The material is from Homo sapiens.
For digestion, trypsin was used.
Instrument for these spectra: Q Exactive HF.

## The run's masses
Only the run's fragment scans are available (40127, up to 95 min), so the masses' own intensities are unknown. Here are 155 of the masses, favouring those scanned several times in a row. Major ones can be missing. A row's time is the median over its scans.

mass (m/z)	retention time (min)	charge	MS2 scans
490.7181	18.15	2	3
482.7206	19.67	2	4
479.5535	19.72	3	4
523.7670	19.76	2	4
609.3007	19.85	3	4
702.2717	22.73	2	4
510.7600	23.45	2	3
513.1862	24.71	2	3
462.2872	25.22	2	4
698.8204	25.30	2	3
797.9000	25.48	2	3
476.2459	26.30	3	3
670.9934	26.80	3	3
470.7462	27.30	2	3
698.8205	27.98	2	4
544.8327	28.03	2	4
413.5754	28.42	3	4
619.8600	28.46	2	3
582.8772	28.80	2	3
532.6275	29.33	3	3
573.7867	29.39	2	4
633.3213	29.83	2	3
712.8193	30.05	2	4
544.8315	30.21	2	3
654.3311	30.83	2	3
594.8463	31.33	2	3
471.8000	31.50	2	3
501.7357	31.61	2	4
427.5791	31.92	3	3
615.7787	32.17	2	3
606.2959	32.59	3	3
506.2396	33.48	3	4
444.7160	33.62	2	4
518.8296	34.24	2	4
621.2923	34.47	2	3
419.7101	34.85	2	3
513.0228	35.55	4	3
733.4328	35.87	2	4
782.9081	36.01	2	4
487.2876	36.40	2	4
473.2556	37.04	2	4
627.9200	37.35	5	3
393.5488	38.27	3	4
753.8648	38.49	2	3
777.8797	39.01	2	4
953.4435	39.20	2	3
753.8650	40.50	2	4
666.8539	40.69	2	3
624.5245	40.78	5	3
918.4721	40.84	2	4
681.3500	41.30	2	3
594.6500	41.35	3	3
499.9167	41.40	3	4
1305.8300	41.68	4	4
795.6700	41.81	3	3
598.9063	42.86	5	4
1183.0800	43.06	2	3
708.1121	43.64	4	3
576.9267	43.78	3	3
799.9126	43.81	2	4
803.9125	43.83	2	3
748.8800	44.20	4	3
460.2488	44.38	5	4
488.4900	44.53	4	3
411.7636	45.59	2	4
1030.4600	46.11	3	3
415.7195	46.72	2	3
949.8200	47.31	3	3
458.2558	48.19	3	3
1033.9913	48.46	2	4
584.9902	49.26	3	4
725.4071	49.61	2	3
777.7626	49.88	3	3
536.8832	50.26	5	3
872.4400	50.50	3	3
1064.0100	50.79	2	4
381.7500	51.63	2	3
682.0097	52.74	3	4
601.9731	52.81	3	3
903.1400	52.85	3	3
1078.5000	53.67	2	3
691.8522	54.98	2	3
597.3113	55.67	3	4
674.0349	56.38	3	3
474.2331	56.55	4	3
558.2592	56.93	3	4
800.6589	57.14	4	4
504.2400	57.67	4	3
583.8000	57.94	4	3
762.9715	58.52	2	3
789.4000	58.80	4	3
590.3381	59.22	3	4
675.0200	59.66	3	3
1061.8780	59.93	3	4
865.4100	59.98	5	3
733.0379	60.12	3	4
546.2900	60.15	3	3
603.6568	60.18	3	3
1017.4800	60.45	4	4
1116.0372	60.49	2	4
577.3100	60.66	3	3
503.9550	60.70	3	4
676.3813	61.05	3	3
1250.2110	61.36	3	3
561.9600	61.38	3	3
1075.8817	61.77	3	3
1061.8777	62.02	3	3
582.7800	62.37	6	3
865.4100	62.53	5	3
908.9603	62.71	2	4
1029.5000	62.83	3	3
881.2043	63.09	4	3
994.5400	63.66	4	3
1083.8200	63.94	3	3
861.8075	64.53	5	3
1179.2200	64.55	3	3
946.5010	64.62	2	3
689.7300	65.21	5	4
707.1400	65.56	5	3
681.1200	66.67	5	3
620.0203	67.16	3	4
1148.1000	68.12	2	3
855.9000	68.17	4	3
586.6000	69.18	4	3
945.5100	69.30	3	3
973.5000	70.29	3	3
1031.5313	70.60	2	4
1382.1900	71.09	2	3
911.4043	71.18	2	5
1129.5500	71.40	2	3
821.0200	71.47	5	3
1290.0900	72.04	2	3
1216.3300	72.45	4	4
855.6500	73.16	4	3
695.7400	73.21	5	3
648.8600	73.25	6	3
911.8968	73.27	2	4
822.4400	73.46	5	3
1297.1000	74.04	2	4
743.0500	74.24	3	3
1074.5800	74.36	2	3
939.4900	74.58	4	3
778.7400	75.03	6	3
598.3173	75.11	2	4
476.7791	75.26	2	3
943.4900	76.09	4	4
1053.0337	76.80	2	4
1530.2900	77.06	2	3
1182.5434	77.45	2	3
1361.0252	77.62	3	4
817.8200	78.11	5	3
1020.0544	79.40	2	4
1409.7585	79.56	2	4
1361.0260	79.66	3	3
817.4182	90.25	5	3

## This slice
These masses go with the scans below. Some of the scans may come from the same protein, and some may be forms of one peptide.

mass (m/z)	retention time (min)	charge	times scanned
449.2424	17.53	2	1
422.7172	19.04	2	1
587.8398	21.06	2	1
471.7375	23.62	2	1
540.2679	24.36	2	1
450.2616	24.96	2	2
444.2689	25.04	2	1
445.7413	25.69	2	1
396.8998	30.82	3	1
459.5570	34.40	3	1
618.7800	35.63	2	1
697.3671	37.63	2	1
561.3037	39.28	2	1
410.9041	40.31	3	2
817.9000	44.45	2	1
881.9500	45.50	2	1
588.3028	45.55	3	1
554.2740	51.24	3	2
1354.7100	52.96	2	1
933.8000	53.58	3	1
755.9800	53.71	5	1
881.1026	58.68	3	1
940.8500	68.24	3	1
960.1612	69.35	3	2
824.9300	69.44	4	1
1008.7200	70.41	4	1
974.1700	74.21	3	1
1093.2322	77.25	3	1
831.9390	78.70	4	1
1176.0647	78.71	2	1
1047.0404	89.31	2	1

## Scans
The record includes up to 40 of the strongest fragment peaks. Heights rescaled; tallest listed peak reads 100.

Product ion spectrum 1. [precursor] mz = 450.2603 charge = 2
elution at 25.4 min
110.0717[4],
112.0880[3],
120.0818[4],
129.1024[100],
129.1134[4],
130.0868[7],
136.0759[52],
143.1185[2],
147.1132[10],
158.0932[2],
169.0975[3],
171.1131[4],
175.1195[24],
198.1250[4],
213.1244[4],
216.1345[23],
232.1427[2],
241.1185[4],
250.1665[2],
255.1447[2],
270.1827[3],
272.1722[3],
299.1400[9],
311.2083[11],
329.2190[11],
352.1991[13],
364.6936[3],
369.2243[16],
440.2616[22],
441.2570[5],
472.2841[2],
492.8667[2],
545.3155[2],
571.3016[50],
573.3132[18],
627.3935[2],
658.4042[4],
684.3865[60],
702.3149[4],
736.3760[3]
Candidates, best first:
  SKLMAPPR, confident, 99%
Ion assignments: y1+ at 175.12; y2+ at 272.17; y3+ at 369.22; y4+ at 440.26; y5+ at 571.30; y6+ at 684.39; b2+ at 216.13; b3+ at 329.22; y1-NH3+ at 158.09; y2-NH3+ at 255.14; y3-NH3+ at 352.20; b2-H2O+ at 198.13; b3-H2O+ at 311.21; precursor-H2O++ at 441.26; int(AP) at 169.10; imm(R-NH3) at 112.09; imm(R) at 129.11

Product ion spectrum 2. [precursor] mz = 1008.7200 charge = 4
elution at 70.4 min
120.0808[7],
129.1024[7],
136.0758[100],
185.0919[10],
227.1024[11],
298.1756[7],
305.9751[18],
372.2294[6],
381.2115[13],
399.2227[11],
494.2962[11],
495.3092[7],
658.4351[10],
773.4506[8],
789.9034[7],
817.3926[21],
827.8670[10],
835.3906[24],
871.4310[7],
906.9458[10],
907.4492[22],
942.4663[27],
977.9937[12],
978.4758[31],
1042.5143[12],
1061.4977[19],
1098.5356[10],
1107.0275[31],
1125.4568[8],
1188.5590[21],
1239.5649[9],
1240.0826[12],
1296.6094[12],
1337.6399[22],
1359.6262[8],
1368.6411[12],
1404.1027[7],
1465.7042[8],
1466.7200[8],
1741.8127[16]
Candidates, best first:
  SPLTIC(+57.02)YPEYAGSNTYEEAAAYIQC(+57.02)QFEDLNKRK isolated at M+2, tentative, 50%
  SPLTIC(+57.02)YPEYAGSN(+0.98)TYEEAAAYIQC(+57.02)QFEDLNKRK isolated at M+1, tentative, 50%
Deamidation and a 13C precursor both add about 1 Da.
Ion assignments (top candidate): y5+ at 658.44; y6+ at 773.45; y10+ at 1337.64; y11+ at 1465.70; y12++ at 789.90; y13++ at 871.43; y14++ at 906.95; y15++ at 942.47; y16++ at 977.99; y17++ at 1042.51; y18++ at 1107.03; y19++ at 1188.56; b2+ at 185.09; b3+ at 298.18; b4+ at 399.22; b7+ at 835.39; b9+ at 1061.50; y1-H2O+ at 129.10; y18-NH3++ at 1098.54; y23-NH3++ at 1359.63; b4-H2O+ at 381.21; b5-H2O+ at 494.30; b7-H2O+ at 817.39; int(PE) at 227.10; imm(F) at 120.08; imm(Y) at 136.08; y14++ iso1 at 907.45; y11+ iso1 at 1466.72

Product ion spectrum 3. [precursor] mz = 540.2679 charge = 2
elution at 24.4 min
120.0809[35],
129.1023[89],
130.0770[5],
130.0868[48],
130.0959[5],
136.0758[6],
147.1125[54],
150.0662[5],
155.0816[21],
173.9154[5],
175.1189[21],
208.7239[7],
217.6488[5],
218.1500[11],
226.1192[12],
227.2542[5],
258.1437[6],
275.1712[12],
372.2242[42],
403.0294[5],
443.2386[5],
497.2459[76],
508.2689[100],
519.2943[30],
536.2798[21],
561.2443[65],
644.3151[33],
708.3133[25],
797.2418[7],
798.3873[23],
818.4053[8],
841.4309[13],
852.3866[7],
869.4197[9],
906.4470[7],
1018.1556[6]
Candidates, best first:
  RAAM(+15.99)DFPGAK, confident, 99%
Ion assignments: y1+ at 147.11; y2+ at 218.15; y3+ at 275.17; y4+ at 372.22; y5+ at 519.29; y8+ at 852.39; b5+ at 561.24; b6+ at 708.31; y1-H2O+ at 129.10; y1-NH3+ at 130.09; y3-NH3+ at 258.14; b5-CH4SO+ at 497.25; b6-CH4SO+ at 644.32; b8-CH4SO+ at 798.39; precursor-CH4SO++ at 508.27; int(PG) at 155.08; int(PGA) at 226.12; imm(F) at 120.08

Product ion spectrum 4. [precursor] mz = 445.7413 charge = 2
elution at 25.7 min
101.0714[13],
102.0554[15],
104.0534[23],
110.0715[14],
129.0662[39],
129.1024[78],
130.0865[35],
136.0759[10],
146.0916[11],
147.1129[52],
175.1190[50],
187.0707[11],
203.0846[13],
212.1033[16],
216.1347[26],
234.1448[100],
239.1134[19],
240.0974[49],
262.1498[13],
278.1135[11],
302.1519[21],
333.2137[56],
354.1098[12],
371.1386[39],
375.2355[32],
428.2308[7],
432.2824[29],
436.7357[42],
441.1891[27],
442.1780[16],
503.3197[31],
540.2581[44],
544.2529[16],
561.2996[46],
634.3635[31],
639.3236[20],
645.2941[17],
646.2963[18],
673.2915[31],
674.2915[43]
Candidates, best first:
  QQMAVVSK, confident, 99%
Ion assignments: y1+ at 147.11; y2+ at 234.14; y3+ at 333.21; y4+ at 432.28; y5+ at 503.32; y6+ at 634.36; y1-H2O+ at 129.10; y1-NH3+ at 130.09; y2-H2O+ at 216.13; b2-H2O+ at 239.11; b2-NH3+ at 240.10; b3-NH3+ at 371.14; b4-H2O+ at 441.19; b4-NH3+ at 442.18; b5-H2O+ at 540.26; b6-H2O+ at 639.32; a1+ at 101.07; precursor-H2O++ at 436.74; int(MA) at 203.08; int(MAV) at 302.15; imm(M) at 104.05

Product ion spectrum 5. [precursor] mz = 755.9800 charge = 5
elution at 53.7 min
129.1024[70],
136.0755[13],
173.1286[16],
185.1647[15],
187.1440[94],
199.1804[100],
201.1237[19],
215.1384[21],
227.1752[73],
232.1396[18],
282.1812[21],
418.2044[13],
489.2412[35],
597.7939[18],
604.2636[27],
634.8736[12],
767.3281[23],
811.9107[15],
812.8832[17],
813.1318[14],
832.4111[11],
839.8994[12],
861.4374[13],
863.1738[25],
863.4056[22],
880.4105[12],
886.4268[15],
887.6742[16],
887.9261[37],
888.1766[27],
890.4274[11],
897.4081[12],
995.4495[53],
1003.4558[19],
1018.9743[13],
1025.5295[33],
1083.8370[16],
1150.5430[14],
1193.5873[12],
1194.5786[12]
Candidates, best first: none found

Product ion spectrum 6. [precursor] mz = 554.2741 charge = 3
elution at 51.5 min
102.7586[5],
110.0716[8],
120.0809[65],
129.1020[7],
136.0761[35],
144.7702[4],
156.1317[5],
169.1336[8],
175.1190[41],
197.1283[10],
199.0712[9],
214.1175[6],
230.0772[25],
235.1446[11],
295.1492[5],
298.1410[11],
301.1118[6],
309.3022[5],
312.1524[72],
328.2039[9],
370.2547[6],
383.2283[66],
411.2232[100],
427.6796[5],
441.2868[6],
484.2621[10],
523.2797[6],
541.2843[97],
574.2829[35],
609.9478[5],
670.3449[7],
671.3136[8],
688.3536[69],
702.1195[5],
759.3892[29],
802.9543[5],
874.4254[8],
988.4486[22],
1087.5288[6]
Candidates, best first:
  (+26.02)-LGDVYVNDAFGTAHR, fairly confident, 90%
Ion assignments: y1+ at 175.12; y4+ at 484.26; y5+ at 541.28; y6+ at 688.35; y7+ at 759.39; y10+ at 1087.53; b2+ at 197.13; b3+ at 312.15; b4+ at 411.22; b5+ at 574.28; y2-NH3+ at 295.15; y6-H2O+ at 670.34; a2+ at 169.13; a4+ at 383.23; int(VN) at 214.12; int(ND) at 230.08; int(NDA) at 301.11; imm(H) at 110.07; imm(F) at 120.08; imm(Y) at 136.08

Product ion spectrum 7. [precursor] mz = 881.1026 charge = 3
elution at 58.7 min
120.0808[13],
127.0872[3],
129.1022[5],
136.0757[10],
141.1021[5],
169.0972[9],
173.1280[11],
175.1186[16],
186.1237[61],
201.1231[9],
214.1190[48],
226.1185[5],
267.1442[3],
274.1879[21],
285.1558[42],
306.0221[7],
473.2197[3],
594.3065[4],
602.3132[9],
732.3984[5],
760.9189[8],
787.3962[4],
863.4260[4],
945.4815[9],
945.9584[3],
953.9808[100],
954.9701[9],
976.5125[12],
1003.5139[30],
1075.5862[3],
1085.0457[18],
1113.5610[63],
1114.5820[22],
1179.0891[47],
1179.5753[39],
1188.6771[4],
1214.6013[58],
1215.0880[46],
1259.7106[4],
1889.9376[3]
Candidates, best first:
  NVAMGYVPC(+57.02)EYSRPGTMLLVEVR, fairly confident, 90%
Ion assignments: y1+ at 175.12; y2+ at 274.19; y13++ at 760.92; y16++ at 953.98; y17++ at 1003.51; y18++ at 1085.05; y19++ at 1113.56; y20++ at 1179.09; y21++ at 1214.60; b2+ at 214.12; b3+ at 285.16; b5+ at 473.22; y16-NH3+ at 1889.94; b3-H2O+ at 267.14; a2+ at 186.12; imm(Y) at 136.08

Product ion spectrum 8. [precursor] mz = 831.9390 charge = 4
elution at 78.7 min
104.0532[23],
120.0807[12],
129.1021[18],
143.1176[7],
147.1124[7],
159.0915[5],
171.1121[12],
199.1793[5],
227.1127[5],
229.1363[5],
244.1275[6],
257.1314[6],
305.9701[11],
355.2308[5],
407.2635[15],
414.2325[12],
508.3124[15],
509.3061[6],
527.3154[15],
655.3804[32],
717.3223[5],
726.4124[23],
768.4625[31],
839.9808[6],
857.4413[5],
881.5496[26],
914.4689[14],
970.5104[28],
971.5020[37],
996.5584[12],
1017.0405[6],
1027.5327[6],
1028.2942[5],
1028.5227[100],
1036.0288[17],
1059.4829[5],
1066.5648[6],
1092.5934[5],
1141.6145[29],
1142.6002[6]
Candidates, best first:
  VADKIQLIN(+0.98)NMLDKVNEMIIGGGMAFTFLK, tentative, 45%
  VADKIQLINNMLDKVN(+0.98)EMIIGGGMAFTFLK, doubtful, 35%
  VADKIQLINN(+0.98)MLDKVNEMIIGGGMAFTFLK, doubtful, 15%
The fragments leave the site open.
Ion assignments (top candidate): y1+ at 147.11; y3+ at 407.26; y4+ at 508.31; y6+ at 726.41; y8+ at 914.47; y9+ at 971.50; y10+ at 1028.52; y11+ at 1141.61; b2+ at 171.11; b4+ at 414.23; b5+ at 527.32; b6+ at 655.38; b7+ at 768.46; b8+ at 881.55; b9+ at 996.56; b17++ at 970.51; b18++ at 1036.03; b19++ at 1092.59; y1-H2O+ at 129.10; b5-H2O+ at 509.31; b18-NH3++ at 1027.53; a2+ at 143.12; int(DK) at 244.13; int(IQL) at 355.23; imm(M) at 104.05; imm(F) at 120.08

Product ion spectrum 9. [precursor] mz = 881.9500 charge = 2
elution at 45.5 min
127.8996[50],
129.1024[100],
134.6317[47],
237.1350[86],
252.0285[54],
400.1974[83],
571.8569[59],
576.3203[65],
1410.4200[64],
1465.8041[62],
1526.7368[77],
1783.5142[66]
Candidates, best first:
  VHYYVFTDQPAAVPR, tentative, 60%
Ion assignments: y13+ at 1526.74; b2+ at 237.14; b3+ at 400.20

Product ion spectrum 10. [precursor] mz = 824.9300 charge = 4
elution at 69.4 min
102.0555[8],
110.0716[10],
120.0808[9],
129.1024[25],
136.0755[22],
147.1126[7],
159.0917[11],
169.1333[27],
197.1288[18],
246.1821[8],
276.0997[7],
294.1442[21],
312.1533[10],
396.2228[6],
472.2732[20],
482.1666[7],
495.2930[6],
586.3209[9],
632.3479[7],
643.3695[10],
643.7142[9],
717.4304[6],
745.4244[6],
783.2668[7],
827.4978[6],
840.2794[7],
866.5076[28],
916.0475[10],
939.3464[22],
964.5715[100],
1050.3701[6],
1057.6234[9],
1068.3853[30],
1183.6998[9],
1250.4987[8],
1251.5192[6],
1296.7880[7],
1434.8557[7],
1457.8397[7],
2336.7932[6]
Candidates, best first:
  C(+57.02)GYTGEDGVEISVPVAGAVHLATAILKNPEVK isolated at M+2, confident, 99%
Ion assignments: y1+ at 147.11; y2+ at 246.18; y4+ at 472.27; y5+ at 586.32; y7+ at 827.50; y11+ at 1183.70; y12+ at 1296.79; y13++ at 717.43; y17++ at 866.51; y18++ at 916.05; y19++ at 964.57; y21++ at 1057.62; b4+ at 482.17; b7+ at 783.27; b8+ at 840.28; b9+ at 939.35; b10+ at 1068.39; y1-H2O+ at 129.10; b10-H2O+ at 1050.37; b12-H2O+ at 1250.50; int(VP-CO) at 169.13; int(VP) at 197.13; int(PVAGA) at 396.22; int(PVAGAV) at 495.29; imm(E) at 102.06; imm(H) at 110.07; imm(Y) at 136.08

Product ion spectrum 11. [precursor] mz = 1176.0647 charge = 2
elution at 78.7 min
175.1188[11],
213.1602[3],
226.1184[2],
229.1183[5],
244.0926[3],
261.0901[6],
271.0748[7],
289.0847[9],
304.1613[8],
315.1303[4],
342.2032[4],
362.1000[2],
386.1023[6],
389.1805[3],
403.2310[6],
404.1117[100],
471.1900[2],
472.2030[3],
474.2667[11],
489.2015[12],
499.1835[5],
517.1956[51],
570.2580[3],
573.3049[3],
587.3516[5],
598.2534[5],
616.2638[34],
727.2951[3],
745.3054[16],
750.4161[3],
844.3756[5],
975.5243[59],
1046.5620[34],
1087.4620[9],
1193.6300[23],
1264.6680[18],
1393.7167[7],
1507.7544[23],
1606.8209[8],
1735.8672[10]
Candidates, best first:
  (+26.02)-DM(+15.99)DLVEVNEAFAPQYLAVER, fairly confident, 85%
Ion assignments: y1+ at 175.12; y2+ at 304.16; y3+ at 403.23; y4+ at 474.27; y5+ at 587.35; y6+ at 750.42; y8+ at 975.52; y9+ at 1046.56; y10+ at 1193.63; y11+ at 1264.67; y12+ at 1393.72; y13+ at 1507.75; y14+ at 1606.82; y15+ at 1735.87; b2+ at 289.08; b3+ at 404.11; b4+ at 517.20; b5+ at 616.26; b6+ at 745.31; b7+ at 844.38; b9+ at 1087.46; b2-H2O+ at 271.07; b3-H2O+ at 386.10; b4-H2O+ at 499.18; b5-H2O+ at 598.25; b6-H2O+ at 727.30; a2+ at 261.09; a4+ at 489.20; int(LV) at 213.16; int(PQ) at 226.12; int(DL) at 229.12; int(NE) at 244.09; int(NEA) at 315.13; int(LVE) at 342.20; int(PQY) at 389.18; int(EVNE) at 472.20; int(PQYLA) at 573.30

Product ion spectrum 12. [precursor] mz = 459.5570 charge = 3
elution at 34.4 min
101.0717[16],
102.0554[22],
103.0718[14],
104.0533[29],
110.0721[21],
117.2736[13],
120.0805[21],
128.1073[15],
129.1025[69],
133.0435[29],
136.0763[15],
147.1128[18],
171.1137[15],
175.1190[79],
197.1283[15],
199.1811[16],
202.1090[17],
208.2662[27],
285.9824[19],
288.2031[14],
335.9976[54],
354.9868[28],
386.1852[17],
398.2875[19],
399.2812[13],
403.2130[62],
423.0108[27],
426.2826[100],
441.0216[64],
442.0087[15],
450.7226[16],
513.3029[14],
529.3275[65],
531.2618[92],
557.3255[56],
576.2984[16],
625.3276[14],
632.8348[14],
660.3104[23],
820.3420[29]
Candidates, best first:
  RVGLMC(+57.02)EGAPMR, confident, 99%
Ion assignments: y1+ at 175.12; y3+ at 403.21; y3++ at 202.11; y5+ at 531.26; y6+ at 660.31; y7+ at 820.34; b4+ at 426.28; b5+ at 557.33; y3-NH3+ at 386.19; b2-NH3++ at 120.08; a4+ at 398.29; a5+ at 529.33; int(GL) at 171.11; imm(E) at 102.06; imm(M) at 104.05; imm(C(cam)) at 133.04

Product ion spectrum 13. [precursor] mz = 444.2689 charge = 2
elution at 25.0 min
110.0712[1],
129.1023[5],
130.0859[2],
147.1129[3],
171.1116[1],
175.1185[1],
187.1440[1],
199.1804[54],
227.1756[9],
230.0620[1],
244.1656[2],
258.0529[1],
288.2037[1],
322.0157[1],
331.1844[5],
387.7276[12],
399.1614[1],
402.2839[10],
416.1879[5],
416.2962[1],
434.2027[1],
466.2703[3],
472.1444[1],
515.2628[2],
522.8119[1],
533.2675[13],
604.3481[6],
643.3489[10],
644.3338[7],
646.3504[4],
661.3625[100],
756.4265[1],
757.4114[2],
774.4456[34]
Candidates, best first:
  ILGSDRVK, confident, 99%
Ion assignments: y1+ at 147.11; y3+ at 402.28; y5+ at 604.35; y6+ at 661.36; y6++ at 331.18; y7+ at 774.45; y7++ at 387.73; b2+ at 227.18; y1-H2O+ at 129.10; y1-NH3+ at 130.09; y6-H2O+ at 643.35; y6-NH3+ at 644.33; y7-NH3+ at 757.41; a2+ at 199.18; int(LG) at 171.11; int(GSDR) at 416.19

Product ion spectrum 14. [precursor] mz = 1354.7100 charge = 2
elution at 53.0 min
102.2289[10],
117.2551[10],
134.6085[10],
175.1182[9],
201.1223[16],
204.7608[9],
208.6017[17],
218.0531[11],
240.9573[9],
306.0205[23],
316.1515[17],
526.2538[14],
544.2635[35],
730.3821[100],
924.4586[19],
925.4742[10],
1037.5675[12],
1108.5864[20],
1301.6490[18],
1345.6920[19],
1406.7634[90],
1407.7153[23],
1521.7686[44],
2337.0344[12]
Candidates, best first:
  SLDLDISKTNVN(+0.98)GGAIALGHPLGGSGSR isolated at M+1, fairly confident, 90%
Ion assignments: y1+ at 175.12; y8+ at 730.38; y10+ at 924.46; y11+ at 1037.57; y12+ at 1108.59; y16+ at 1406.76; y17+ at 1521.77; b2+ at 201.12; b3+ at 316.15; b5+ at 544.26; b12+ at 1301.65; b5-H2O+ at 526.25; precursor-NH3++ at 1345.69

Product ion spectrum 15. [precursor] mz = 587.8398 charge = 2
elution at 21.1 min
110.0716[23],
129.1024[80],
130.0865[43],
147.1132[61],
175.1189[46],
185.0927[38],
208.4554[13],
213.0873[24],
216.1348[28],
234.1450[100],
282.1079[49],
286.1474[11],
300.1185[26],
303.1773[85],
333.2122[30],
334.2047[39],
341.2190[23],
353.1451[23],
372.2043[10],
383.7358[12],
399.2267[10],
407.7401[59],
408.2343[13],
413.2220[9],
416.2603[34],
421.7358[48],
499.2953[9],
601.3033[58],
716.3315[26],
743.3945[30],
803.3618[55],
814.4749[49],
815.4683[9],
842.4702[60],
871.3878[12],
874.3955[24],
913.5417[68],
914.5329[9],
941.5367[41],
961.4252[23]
Compared with scan 4, the neutral mass is about 284.20 Da heavier. Recurring here: that scan's y1+, y2+ and y3+.
Candidates, best first:
  RKQQMAVVSK, fairly confident, 90%
Ion assignments: y1+ at 147.11; y2+ at 234.15; y3+ at 333.21; b6+ at 743.39; b6++ at 372.20; b7+ at 842.47; b7++ at 421.74; b8+ at 941.54; y1-H2O+ at 129.10; y1-NH3+ at 130.09; y2-H2O+ at 216.13; b7-NH3++ at 413.22; a7+ at 814.47; a8+ at 913.54

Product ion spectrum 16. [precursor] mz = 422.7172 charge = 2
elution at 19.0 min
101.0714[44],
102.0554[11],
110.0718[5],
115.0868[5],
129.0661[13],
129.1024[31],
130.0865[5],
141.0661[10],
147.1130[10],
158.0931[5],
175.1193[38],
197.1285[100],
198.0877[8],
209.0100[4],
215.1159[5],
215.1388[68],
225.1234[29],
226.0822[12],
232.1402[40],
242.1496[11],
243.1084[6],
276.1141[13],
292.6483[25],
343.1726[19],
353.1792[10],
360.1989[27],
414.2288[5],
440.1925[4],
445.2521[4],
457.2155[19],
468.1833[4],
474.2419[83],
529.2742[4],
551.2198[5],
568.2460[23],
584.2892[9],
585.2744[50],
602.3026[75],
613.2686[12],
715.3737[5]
Candidates, best first:
  ELQNQGR, confident, 99%
Ion assignments: y1+ at 175.12; y2+ at 232.14; y3+ at 360.20; y4+ at 474.24; y5+ at 602.30; y1-NH3+ at 158.09; y2-NH3+ at 215.12; y3-NH3+ at 343.17; y4-NH3+ at 457.22; y5-NH3+ at 585.27; b2-H2O+ at 225.12; b3-H2O+ at 353.18; a1+ at 102.06; a2+ at 215.14; int(LQ) at 242.15; int(QN) at 243.11; imm(Q) at 101.07

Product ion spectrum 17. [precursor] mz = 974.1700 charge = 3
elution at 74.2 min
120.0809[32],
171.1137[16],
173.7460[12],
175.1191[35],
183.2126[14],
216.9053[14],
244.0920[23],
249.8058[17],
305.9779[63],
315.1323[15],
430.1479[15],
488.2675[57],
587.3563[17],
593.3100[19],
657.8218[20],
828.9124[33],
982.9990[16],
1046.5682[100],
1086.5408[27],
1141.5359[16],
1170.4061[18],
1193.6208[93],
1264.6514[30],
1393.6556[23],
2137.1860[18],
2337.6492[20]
Candidates, best first:
  (+26.02)-AGLSLKDM(+15.99)DLVEVNEAFAPQYLAVER, doubtful, 30%
Ion assignments: y1+ at 175.12; y5+ at 587.36; y8++ at 488.27; y9+ at 1046.57; y10+ at 1193.62; y11+ at 1264.65; b10+ at 1086.54; b11++ at 593.31; b12++ at 657.82; b15++ at 828.91; int(GL) at 171.11; int(NE) at 244.09; imm(F) at 120.08

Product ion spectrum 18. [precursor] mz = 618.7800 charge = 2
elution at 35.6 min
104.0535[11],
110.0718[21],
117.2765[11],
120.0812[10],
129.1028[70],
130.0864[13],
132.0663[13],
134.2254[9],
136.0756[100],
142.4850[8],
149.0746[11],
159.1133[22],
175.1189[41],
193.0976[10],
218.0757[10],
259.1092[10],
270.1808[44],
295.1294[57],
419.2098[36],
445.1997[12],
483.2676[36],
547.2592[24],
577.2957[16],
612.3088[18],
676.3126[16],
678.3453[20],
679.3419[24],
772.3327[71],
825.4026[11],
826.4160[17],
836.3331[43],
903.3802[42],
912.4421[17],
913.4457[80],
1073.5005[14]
Candidates, best first:
  VGLMC(+57.02)EGAPM(+15.99)R, confident, 99%
Ion assignments: y1+ at 175.12; y3+ at 419.21; y5+ at 547.26; y6+ at 676.31; y7+ at 836.33; b3+ at 270.18; y5-CH4SO+ at 483.27; y6-CH4SO+ at 612.31; y8-CH4SO+ at 903.38; a2+ at 129.10; imm(M) at 104.05

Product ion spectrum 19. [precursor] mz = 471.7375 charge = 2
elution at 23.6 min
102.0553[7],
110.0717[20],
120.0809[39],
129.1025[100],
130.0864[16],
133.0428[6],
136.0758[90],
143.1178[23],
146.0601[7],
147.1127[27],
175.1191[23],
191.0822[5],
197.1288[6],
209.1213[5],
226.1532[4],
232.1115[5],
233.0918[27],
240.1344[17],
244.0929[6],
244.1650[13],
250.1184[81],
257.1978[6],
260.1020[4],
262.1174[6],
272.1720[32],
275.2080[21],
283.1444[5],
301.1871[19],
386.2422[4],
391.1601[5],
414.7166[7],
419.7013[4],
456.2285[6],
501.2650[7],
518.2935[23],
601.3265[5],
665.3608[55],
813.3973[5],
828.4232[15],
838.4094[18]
Candidates, best first:
  NYFNEKK, confident, 99%
Ion assignments: y1+ at 147.11; y2+ at 275.21; y4+ at 518.29; y5+ at 665.36; y6+ at 828.42; y6++ at 414.72; y1-H2O+ at 129.10; y1-NH3+ at 130.09; y2-H2O+ at 257.20; y3-H2O+ at 386.24; y4-NH3+ at 501.27; b2-H2O+ at 260.10; a2+ at 250.12; int(NE) at 244.09; int(FN) at 262.12; int(FNE) at 391.16; imm(E) at 102.06; imm(F) at 120.08; imm(Y) at 136.08

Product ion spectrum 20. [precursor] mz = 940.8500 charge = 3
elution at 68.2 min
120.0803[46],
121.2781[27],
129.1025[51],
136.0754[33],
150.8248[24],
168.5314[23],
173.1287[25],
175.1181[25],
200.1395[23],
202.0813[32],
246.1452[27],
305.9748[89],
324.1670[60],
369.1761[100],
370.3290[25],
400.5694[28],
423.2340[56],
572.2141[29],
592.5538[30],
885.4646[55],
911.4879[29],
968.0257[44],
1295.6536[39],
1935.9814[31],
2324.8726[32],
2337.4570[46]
Candidates, best first:
  VSHVSTGGGASLELLEGKVLPGVDALSNI isolated at M+1, tentative, 60%
Ion assignments: y2+ at 246.15; y9+ at 885.46; b3+ at 324.17; b4+ at 423.23; b14+ at 1295.65; b19++ at 911.49; b20++ at 968.03; int(PGVD) at 369.18

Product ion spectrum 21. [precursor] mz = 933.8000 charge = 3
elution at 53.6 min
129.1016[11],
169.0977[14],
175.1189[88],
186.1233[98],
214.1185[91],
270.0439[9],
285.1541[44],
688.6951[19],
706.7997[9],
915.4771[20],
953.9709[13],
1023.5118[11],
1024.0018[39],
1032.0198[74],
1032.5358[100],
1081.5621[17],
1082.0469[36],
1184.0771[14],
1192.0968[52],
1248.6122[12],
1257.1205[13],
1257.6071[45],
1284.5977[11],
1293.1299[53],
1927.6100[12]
Candidates, best first:
  NVAMGYVPC(+57.02)EYSRPGTMLLVEVRR isolated at M+2, tentative, 60%
Ion assignments: y1+ at 175.12; y17++ at 1032.02; y18++ at 1081.56; y21++ at 1257.12; b2+ at 214.12; b3+ at 285.15; y17-NH3++ at 1023.51; y21-NH3++ at 1248.61; a2+ at 186.12

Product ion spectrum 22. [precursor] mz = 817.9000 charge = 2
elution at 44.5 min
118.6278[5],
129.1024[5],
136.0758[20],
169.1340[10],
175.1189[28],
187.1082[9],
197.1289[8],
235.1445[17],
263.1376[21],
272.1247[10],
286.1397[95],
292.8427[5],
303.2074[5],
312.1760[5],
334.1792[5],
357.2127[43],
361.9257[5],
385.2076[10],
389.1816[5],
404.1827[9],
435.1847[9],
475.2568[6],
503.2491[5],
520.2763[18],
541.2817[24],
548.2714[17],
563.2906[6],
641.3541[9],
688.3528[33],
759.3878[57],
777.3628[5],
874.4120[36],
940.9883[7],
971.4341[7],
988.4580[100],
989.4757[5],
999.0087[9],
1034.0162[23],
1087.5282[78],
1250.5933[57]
Compared with scan 6, the neutral mass is about 26.02 Da lighter. Recurring here: that scan's y1+, y5+, y6+, y7+ and y10+. Moved by the same mass: scan 6's b3+ to 286.14, b4+ to 385.21, b5+ to 548.27.
Candidates, best first:
  LGDVYVNDAFGTAHR, confident, 99%
Ion assignments: y1+ at 175.12; y2+ at 312.18; y5+ at 541.28; y6+ at 688.35; y7+ at 759.39; y8+ at 874.41; y9+ at 988.46; y10+ at 1087.53; y11+ at 1250.59; b3+ at 286.14; b4+ at 385.21; b5+ at 548.27; y9-NH3+ at 971.43; a4+ at 357.21; a5+ at 520.28; int(VY-CO) at 235.14; int(VY) at 263.14; int(GDV) at 272.12; int(GDVY) at 435.18; imm(Y) at 136.08

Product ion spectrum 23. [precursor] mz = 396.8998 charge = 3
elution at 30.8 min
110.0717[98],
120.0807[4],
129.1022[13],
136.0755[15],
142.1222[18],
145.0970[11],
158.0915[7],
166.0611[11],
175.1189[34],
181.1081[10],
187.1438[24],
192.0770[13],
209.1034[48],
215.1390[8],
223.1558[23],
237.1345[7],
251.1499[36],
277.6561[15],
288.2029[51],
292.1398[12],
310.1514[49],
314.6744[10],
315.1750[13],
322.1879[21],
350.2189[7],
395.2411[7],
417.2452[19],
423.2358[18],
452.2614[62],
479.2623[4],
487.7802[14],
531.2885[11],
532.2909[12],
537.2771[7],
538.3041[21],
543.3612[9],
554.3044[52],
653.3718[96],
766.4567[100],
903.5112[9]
Candidates, best first:
  ITAHLVHELR, confident, 99%
Ion assignments: y1+ at 175.12; y2+ at 288.20; y3+ at 417.25; y4+ at 554.30; y4++ at 277.66; y5+ at 653.37; y6+ at 766.46; y7+ at 903.51; y7++ at 452.26; y8++ at 487.78; y9++ at 538.30; b2+ at 215.14; b4+ at 423.24; y1-NH3+ at 158.09; y4-NH3+ at 537.28; y8-NH3++ at 479.26; a2+ at 187.14; a4+ at 395.24; int(AH-CO) at 181.11; int(AH) at 209.10; int(HL-CO) at 223.16; int(VH) at 237.13; int(HL) at 251.15; int(TAH-H2O) at 292.14; int(TAH) at 310.15; int(AHL) at 322.19; int(HLV) at 350.22; imm(H) at 110.07

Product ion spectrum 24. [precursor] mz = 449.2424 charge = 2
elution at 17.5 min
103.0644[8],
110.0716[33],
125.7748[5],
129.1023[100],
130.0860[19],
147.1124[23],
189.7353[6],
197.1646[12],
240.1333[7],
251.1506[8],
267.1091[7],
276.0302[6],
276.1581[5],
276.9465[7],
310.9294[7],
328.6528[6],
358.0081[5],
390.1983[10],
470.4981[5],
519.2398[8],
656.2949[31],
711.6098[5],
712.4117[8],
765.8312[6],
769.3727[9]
Candidates, best first:
  KIHENEK, leaning, 80%
  KLHQDEK, doubtful, 20%
The fragments do not clearly separate these candidates.
Ion assignments (top candidate): y1+ at 147.11; y2+ at 276.16; y3+ at 390.20; y4+ at 519.24; y5+ at 656.29; y5++ at 328.65; y6+ at 769.37; y1-H2O+ at 129.10; y1-NH3+ at 130.09; int(IH) at 251.15; int(HE) at 267.11; imm(H) at 110.07

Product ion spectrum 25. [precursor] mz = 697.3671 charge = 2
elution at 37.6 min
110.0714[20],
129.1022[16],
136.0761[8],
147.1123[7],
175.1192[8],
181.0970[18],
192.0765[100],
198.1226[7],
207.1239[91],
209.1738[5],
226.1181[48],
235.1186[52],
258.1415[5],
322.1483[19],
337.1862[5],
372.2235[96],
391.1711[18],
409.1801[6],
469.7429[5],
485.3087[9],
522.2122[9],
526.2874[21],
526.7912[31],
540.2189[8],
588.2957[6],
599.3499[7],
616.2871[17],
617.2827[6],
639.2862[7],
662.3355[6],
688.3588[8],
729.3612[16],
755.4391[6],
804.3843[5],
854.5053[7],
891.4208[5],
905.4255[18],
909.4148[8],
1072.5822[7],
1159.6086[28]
Candidates, best first:
  (+26.02)-AHSSMVGVNLPQK, fairly confident, 90%
Ion assignments: y1+ at 147.11; y3+ at 372.22; y4+ at 485.31; y5+ at 599.35; y7+ at 755.44; y8+ at 854.51; y10+ at 1072.58; y11+ at 1159.61; b2+ at 235.12; b3+ at 322.15; b4+ at 409.18; b5+ at 540.22; b6+ at 639.29; b9+ at 909.41; y1-H2O+ at 129.10; y2-NH3+ at 258.14; b4-H2O+ at 391.17; b5-H2O+ at 522.21; b9-H2O+ at 891.42; a2+ at 207.12; precursor-H2O++ at 688.36; int(PQ-CO) at 198.12; int(PQ) at 226.12; imm(H) at 110.07

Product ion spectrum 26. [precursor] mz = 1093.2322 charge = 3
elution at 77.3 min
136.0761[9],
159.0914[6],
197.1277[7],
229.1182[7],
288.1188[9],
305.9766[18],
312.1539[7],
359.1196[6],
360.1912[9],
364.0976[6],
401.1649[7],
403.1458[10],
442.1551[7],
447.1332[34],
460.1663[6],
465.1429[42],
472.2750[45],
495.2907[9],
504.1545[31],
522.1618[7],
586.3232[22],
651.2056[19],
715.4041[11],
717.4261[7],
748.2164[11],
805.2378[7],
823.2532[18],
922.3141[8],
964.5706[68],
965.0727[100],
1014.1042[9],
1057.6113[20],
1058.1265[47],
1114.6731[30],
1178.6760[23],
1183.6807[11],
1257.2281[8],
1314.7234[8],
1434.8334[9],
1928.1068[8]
Candidates, best first:
  C(+39.99)GYTGEDGVEISVPVAGAVHLATAILKNPEVK, tentative, 40%
Ion assignments: y4+ at 472.28; y5+ at 586.32; y13++ at 717.43; y19+ at 1928.11; y19++ at 964.57; y20++ at 1014.10; y21++ at 1057.61; y23++ at 1178.68; b3+ at 364.10; b4+ at 465.14; b5+ at 522.16; b6+ at 651.21; b8+ at 823.25; b9+ at 922.31; b4-H2O+ at 447.13; b5-H2O+ at 504.15; b7-H2O+ at 748.22; b8-H2O+ at 805.24; int(VP) at 197.13; int(VE) at 229.12; int(TGE) at 288.12; int(GEDG) at 359.12; int(EDGV) at 401.16; int(TGED) at 403.15; int(PVAGAV) at 495.29; imm(Y) at 136.08; y19++ iso1 at 965.07

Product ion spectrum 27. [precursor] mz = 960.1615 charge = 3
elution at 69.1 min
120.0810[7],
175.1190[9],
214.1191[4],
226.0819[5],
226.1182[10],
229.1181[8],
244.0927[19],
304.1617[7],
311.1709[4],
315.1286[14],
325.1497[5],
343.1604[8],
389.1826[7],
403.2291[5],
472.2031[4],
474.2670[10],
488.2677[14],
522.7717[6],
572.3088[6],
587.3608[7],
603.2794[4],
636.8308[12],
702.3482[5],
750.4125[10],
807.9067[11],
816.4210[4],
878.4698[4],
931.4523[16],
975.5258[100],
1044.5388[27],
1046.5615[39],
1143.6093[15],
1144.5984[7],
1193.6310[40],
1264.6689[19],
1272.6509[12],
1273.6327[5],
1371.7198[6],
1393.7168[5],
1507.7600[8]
Relative to scan 11, the neutral mass is about 527.35 Da heavier. The peaks in common include scan 11's y4+, y6+, y8+, y9+, y10+, y11+, y12+ and y13+. Shifted by that mass: that scan's b2+ to 816.42 (b8+ here), b3+ to 931.45 (b9+ here), b4+ to 1044.54 (b10+ here), b5+ to 1143.61 (b11+ here), b6+ to 1272.65 (b12+ here).
Candidates, best first:
  AGLSLKDMDLVEVNEAFAPQYLAVER, confident, 99%
Ion assignments: y1+ at 175.12; y2+ at 304.16; y3+ at 403.23; y4+ at 474.27; y6+ at 750.41; y7+ at 878.47; y8+ at 975.53; y8++ at 488.27; y9+ at 1046.56; y10+ at 1193.63; y11+ at 1264.67; y12+ at 1393.72; y13+ at 1507.76; b8+ at 816.42; b9+ at 931.45; b10+ at 1044.54; b10++ at 522.77; b11+ at 1143.61; b11++ at 572.31; b12+ at 1272.65; b12++ at 636.83; b13+ at 1371.72; b15++ at 807.91; b4-H2O+ at 311.17; int(VN) at 214.12; int(NE-H2O) at 226.08; int(PQ) at 226.12; int(DL) at 229.12; int(NE) at 244.09; int(NEA) at 315.13; int(EVN-H2O) at 325.15; int(EVN) at 343.16; int(PQY) at 389.18; int(EVNE) at 472.20; imm(F) at 120.08

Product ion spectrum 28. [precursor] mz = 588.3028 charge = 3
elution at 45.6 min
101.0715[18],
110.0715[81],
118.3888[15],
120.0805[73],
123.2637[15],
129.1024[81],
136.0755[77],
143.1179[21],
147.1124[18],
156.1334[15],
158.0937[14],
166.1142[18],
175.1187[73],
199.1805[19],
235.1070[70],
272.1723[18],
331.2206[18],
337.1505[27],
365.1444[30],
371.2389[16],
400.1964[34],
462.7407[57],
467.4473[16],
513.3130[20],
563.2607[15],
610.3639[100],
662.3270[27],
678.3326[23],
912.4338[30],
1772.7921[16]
Candidates, best first:
  VHYYVFTDQPAAVPR, confident, 99%
Ion assignments: y1+ at 175.12; y2+ at 272.17; y3+ at 371.24; y5+ at 513.31; y6+ at 610.36; b3+ at 400.20; b4+ at 563.26; b5+ at 662.33; y1-NH3+ at 158.09; imm(Q) at 101.07; imm(H) at 110.07; imm(F) at 120.08; imm(Y) at 136.08

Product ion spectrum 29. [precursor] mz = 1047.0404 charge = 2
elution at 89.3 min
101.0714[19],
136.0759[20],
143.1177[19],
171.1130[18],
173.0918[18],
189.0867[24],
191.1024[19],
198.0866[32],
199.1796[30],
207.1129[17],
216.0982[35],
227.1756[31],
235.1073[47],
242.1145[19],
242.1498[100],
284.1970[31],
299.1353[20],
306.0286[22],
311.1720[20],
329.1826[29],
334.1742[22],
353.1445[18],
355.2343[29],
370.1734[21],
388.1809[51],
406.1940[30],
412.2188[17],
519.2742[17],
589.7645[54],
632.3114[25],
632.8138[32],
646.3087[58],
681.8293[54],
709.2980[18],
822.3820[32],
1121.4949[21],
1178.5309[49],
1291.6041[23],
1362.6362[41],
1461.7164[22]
Candidates, best first:
  YAVGSAC(+57.02)IGGGQGIAVIIQSTA, confident, 99%
Ion assignments: y2+ at 191.10; y4+ at 406.19; y5+ at 519.27; b2+ at 235.11; b3+ at 334.17; b7+ at 709.30; b8+ at 822.38; b12+ at 1121.49; b13+ at 1178.53; b14+ at 1291.60; b15+ at 1362.64; b16+ at 1461.72; y2-H2O+ at 173.09; y4-H2O+ at 388.18; a2+ at 207.11; int(GSA-H2O) at 198.09; int(GSA) at 216.10; int(GIA) at 242.15; int(IAV) at 284.20; int(IQS-H2O) at 311.17; int(IQS) at 329.18; int(IIQ) at 355.23; imm(Q) at 101.07; imm(Y) at 136.08

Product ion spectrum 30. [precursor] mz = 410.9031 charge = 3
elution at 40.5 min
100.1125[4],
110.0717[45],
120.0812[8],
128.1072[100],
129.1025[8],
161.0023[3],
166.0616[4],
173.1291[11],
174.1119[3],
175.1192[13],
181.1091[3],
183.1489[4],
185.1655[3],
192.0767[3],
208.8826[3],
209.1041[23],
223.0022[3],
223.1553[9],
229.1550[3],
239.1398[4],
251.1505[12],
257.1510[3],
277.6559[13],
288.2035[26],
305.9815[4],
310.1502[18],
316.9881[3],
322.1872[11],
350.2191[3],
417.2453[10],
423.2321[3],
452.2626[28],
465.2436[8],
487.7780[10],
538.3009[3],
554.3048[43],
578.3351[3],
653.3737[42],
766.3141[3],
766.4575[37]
Relative to scan 23, this peptide measures about 42.01 Da heavier. Recurring here: scan 23's y3+, y4+, y4++, y5+, y6+, y7++, y8++ and y9++. Moved by the same mass: that scan's b2+ to 257.15, b4+ to 465.24.
Candidates, best first:
  (+42.01)-ITAHLVHELR, fairly confident, 90%
Ion assignments: y1+ at 175.12; y2+ at 288.20; y3+ at 417.25; y4+ at 554.30; y4++ at 277.66; y5+ at 653.37; y6+ at 766.46; y7++ at 452.26; y8++ at 487.78; y9++ at 538.30; b2+ at 257.15; b4+ at 465.24; b5+ at 578.34; b2-H2O+ at 239.14; a1+ at 128.11; a2+ at 229.16; int(AH-CO) at 181.11; int(AH) at 209.10; int(HL-CO) at 223.16; int(HL) at 251.15; int(TAH) at 310.15; int(AHL) at 322.19; int(HLV) at 350.22; int(TAHL) at 423.23; imm(H) at 110.07

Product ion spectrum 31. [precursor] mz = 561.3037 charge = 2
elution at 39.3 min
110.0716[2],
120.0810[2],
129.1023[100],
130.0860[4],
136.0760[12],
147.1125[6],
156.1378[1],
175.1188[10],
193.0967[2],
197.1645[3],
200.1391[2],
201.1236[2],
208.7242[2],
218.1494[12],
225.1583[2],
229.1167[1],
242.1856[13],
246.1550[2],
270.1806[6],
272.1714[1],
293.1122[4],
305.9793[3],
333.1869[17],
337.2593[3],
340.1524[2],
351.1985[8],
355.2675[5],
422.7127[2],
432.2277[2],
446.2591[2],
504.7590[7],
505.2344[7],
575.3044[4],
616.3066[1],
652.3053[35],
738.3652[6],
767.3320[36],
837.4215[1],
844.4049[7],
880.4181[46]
Candidates, best first:
  LKIDFGDSAR, confident, 99%
Ion assignments: y1+ at 175.12; y2+ at 246.16; y3+ at 333.19; y5+ at 505.23; y6+ at 652.31; y7+ at 767.33; y8+ at 880.42; y9++ at 504.76; b2+ at 242.19; b3+ at 355.27; b2-NH3+ at 225.16; b3-H2O+ at 337.26; int(ID-CO) at 201.12; int(ID) at 229.12; imm(F) at 120.08

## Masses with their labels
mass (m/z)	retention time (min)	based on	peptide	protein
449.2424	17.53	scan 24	KIHENEK (uncertain)	SPARC, if the peptide is right
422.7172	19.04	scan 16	ELQNQGR	AMT (or a close relative)
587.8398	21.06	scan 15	RKQQMAVVSK	AMT
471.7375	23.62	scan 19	NYFNEKK	MRPS31
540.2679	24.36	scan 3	RAAM(+15.99)DFPGAK	AMT
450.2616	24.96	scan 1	SKLMAPPR	MYG1
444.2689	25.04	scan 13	ILGSDRVK	AMT
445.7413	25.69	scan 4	QQMAVVSK	AMT
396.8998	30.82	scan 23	ITAHLVHELR	ACAA2
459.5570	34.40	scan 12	RVGLMC(+57.02)EGAPMR	AMT
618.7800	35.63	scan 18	VGLMC(+57.02)EGAPM(+15.99)R	AMT
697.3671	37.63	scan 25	(+26.02)-AHSSMVGVNLPQK	PGK1
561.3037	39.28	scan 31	LKIDFGDSAR	GNAI1
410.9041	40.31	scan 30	(+42.01)-ITAHLVHELR	ACAA2
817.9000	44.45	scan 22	LGDVYVNDAFGTAHR	PGK1 (or a close relative)
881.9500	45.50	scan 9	VHYYVFTDQPAAVPR (uncertain)	ABO, if the peptide is right
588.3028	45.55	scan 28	VHYYVFTDQPAAVPR	ABO
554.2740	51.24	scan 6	(+26.02)-LGDVYVNDAFGTAHR	PGK1 (or a close relative)
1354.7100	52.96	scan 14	SLDLDISKTNVN(+0.98)GGAIALGHPLGGSGSR isolated at M+1	ACAA2
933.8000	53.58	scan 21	NVAMGYVPC(+57.02)EYSRPGTMLLVEVRR isolated at M+2 (uncertain)	AMT, if the peptide is right
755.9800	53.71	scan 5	unknown	-
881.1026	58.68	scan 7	NVAMGYVPC(+57.02)EYSRPGTMLLVEVR	AMT
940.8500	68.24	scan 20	VSHVSTGGGASLELLEGKVLPGVDALSNI isolated at M+1 (uncertain)	PGK1, if the peptide is right
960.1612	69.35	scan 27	AGLSLKDMDLVEVNEAFAPQYLAVER	ACAA2
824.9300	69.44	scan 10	C(+57.02)GYTGEDGVEISVPVAGAVHLATAILKNPEVK isolated at M+2	AMT
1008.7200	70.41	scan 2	SPLTIC(+57.02)YPEYAGSNTYEEAAAYIQC(+57.02)QFEDLNKRK isolated at M+2 (uncertain)	GNAI1
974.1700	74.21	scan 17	(+26.02)-AGLSLKDM(+15.99)DLVEVNEAFAPQYLAVER (only a guess)	ACAA2, if the peptide is right
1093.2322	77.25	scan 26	C(+39.99)GYTGEDGVEISVPVAGAVHLATAILKNPEVK (only a guess)	AMT, if the peptide is right
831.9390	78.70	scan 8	VADKIQLIN(+0.98)NMLDKVNEMIIGGGMAFTFLK (site uncertain)	PGK1
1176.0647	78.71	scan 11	(+26.02)-DM(+15.99)DLVEVNEAFAPQYLAVER	ACAA2
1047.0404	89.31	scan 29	YAVGSAC(+57.02)IGGGQGIAVIIQSTA	ACAA2

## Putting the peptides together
- Scans 2 and 31: 2 peptides of Guanine nucleotide-binding protein G(i) subunit alpha-1 (GNAI1, P63096). These scans cover residues 91-100 and 281-314 of its 354 residues.
- Scans 3, 4, 7, 10, 12, 13, 15, 16 and 18: 9 peptides of Aminomethyltransferase, mitochondrial (AMT, P48728). These scans cover residues 89-96, 162-168, 223-254, 297-306, 320-331 and 359-391 of its 403 residues. 1 of the peptides could also come from a close relative. Scans 21 and 26 may belong here too.
- Scans 6, 8, 22 and 25: 3 peptides of Phosphoglycerate kinase 1 (PGK1, P00558). These scans cover residues 157-184 and 217-246 of its 417 residues. 1 of the peptides could also come from a close relative. Scan 20 may belong here too.
- Scans 11, 14, 23, 27, 29 and 30: 5 peptides of 3-ketoacyl-CoA thiolase, mitochondrial (ACAA2, P42765). These scans cover residues 307-370 and 376-397 of its 397 residues. Scan 17 may belong here too.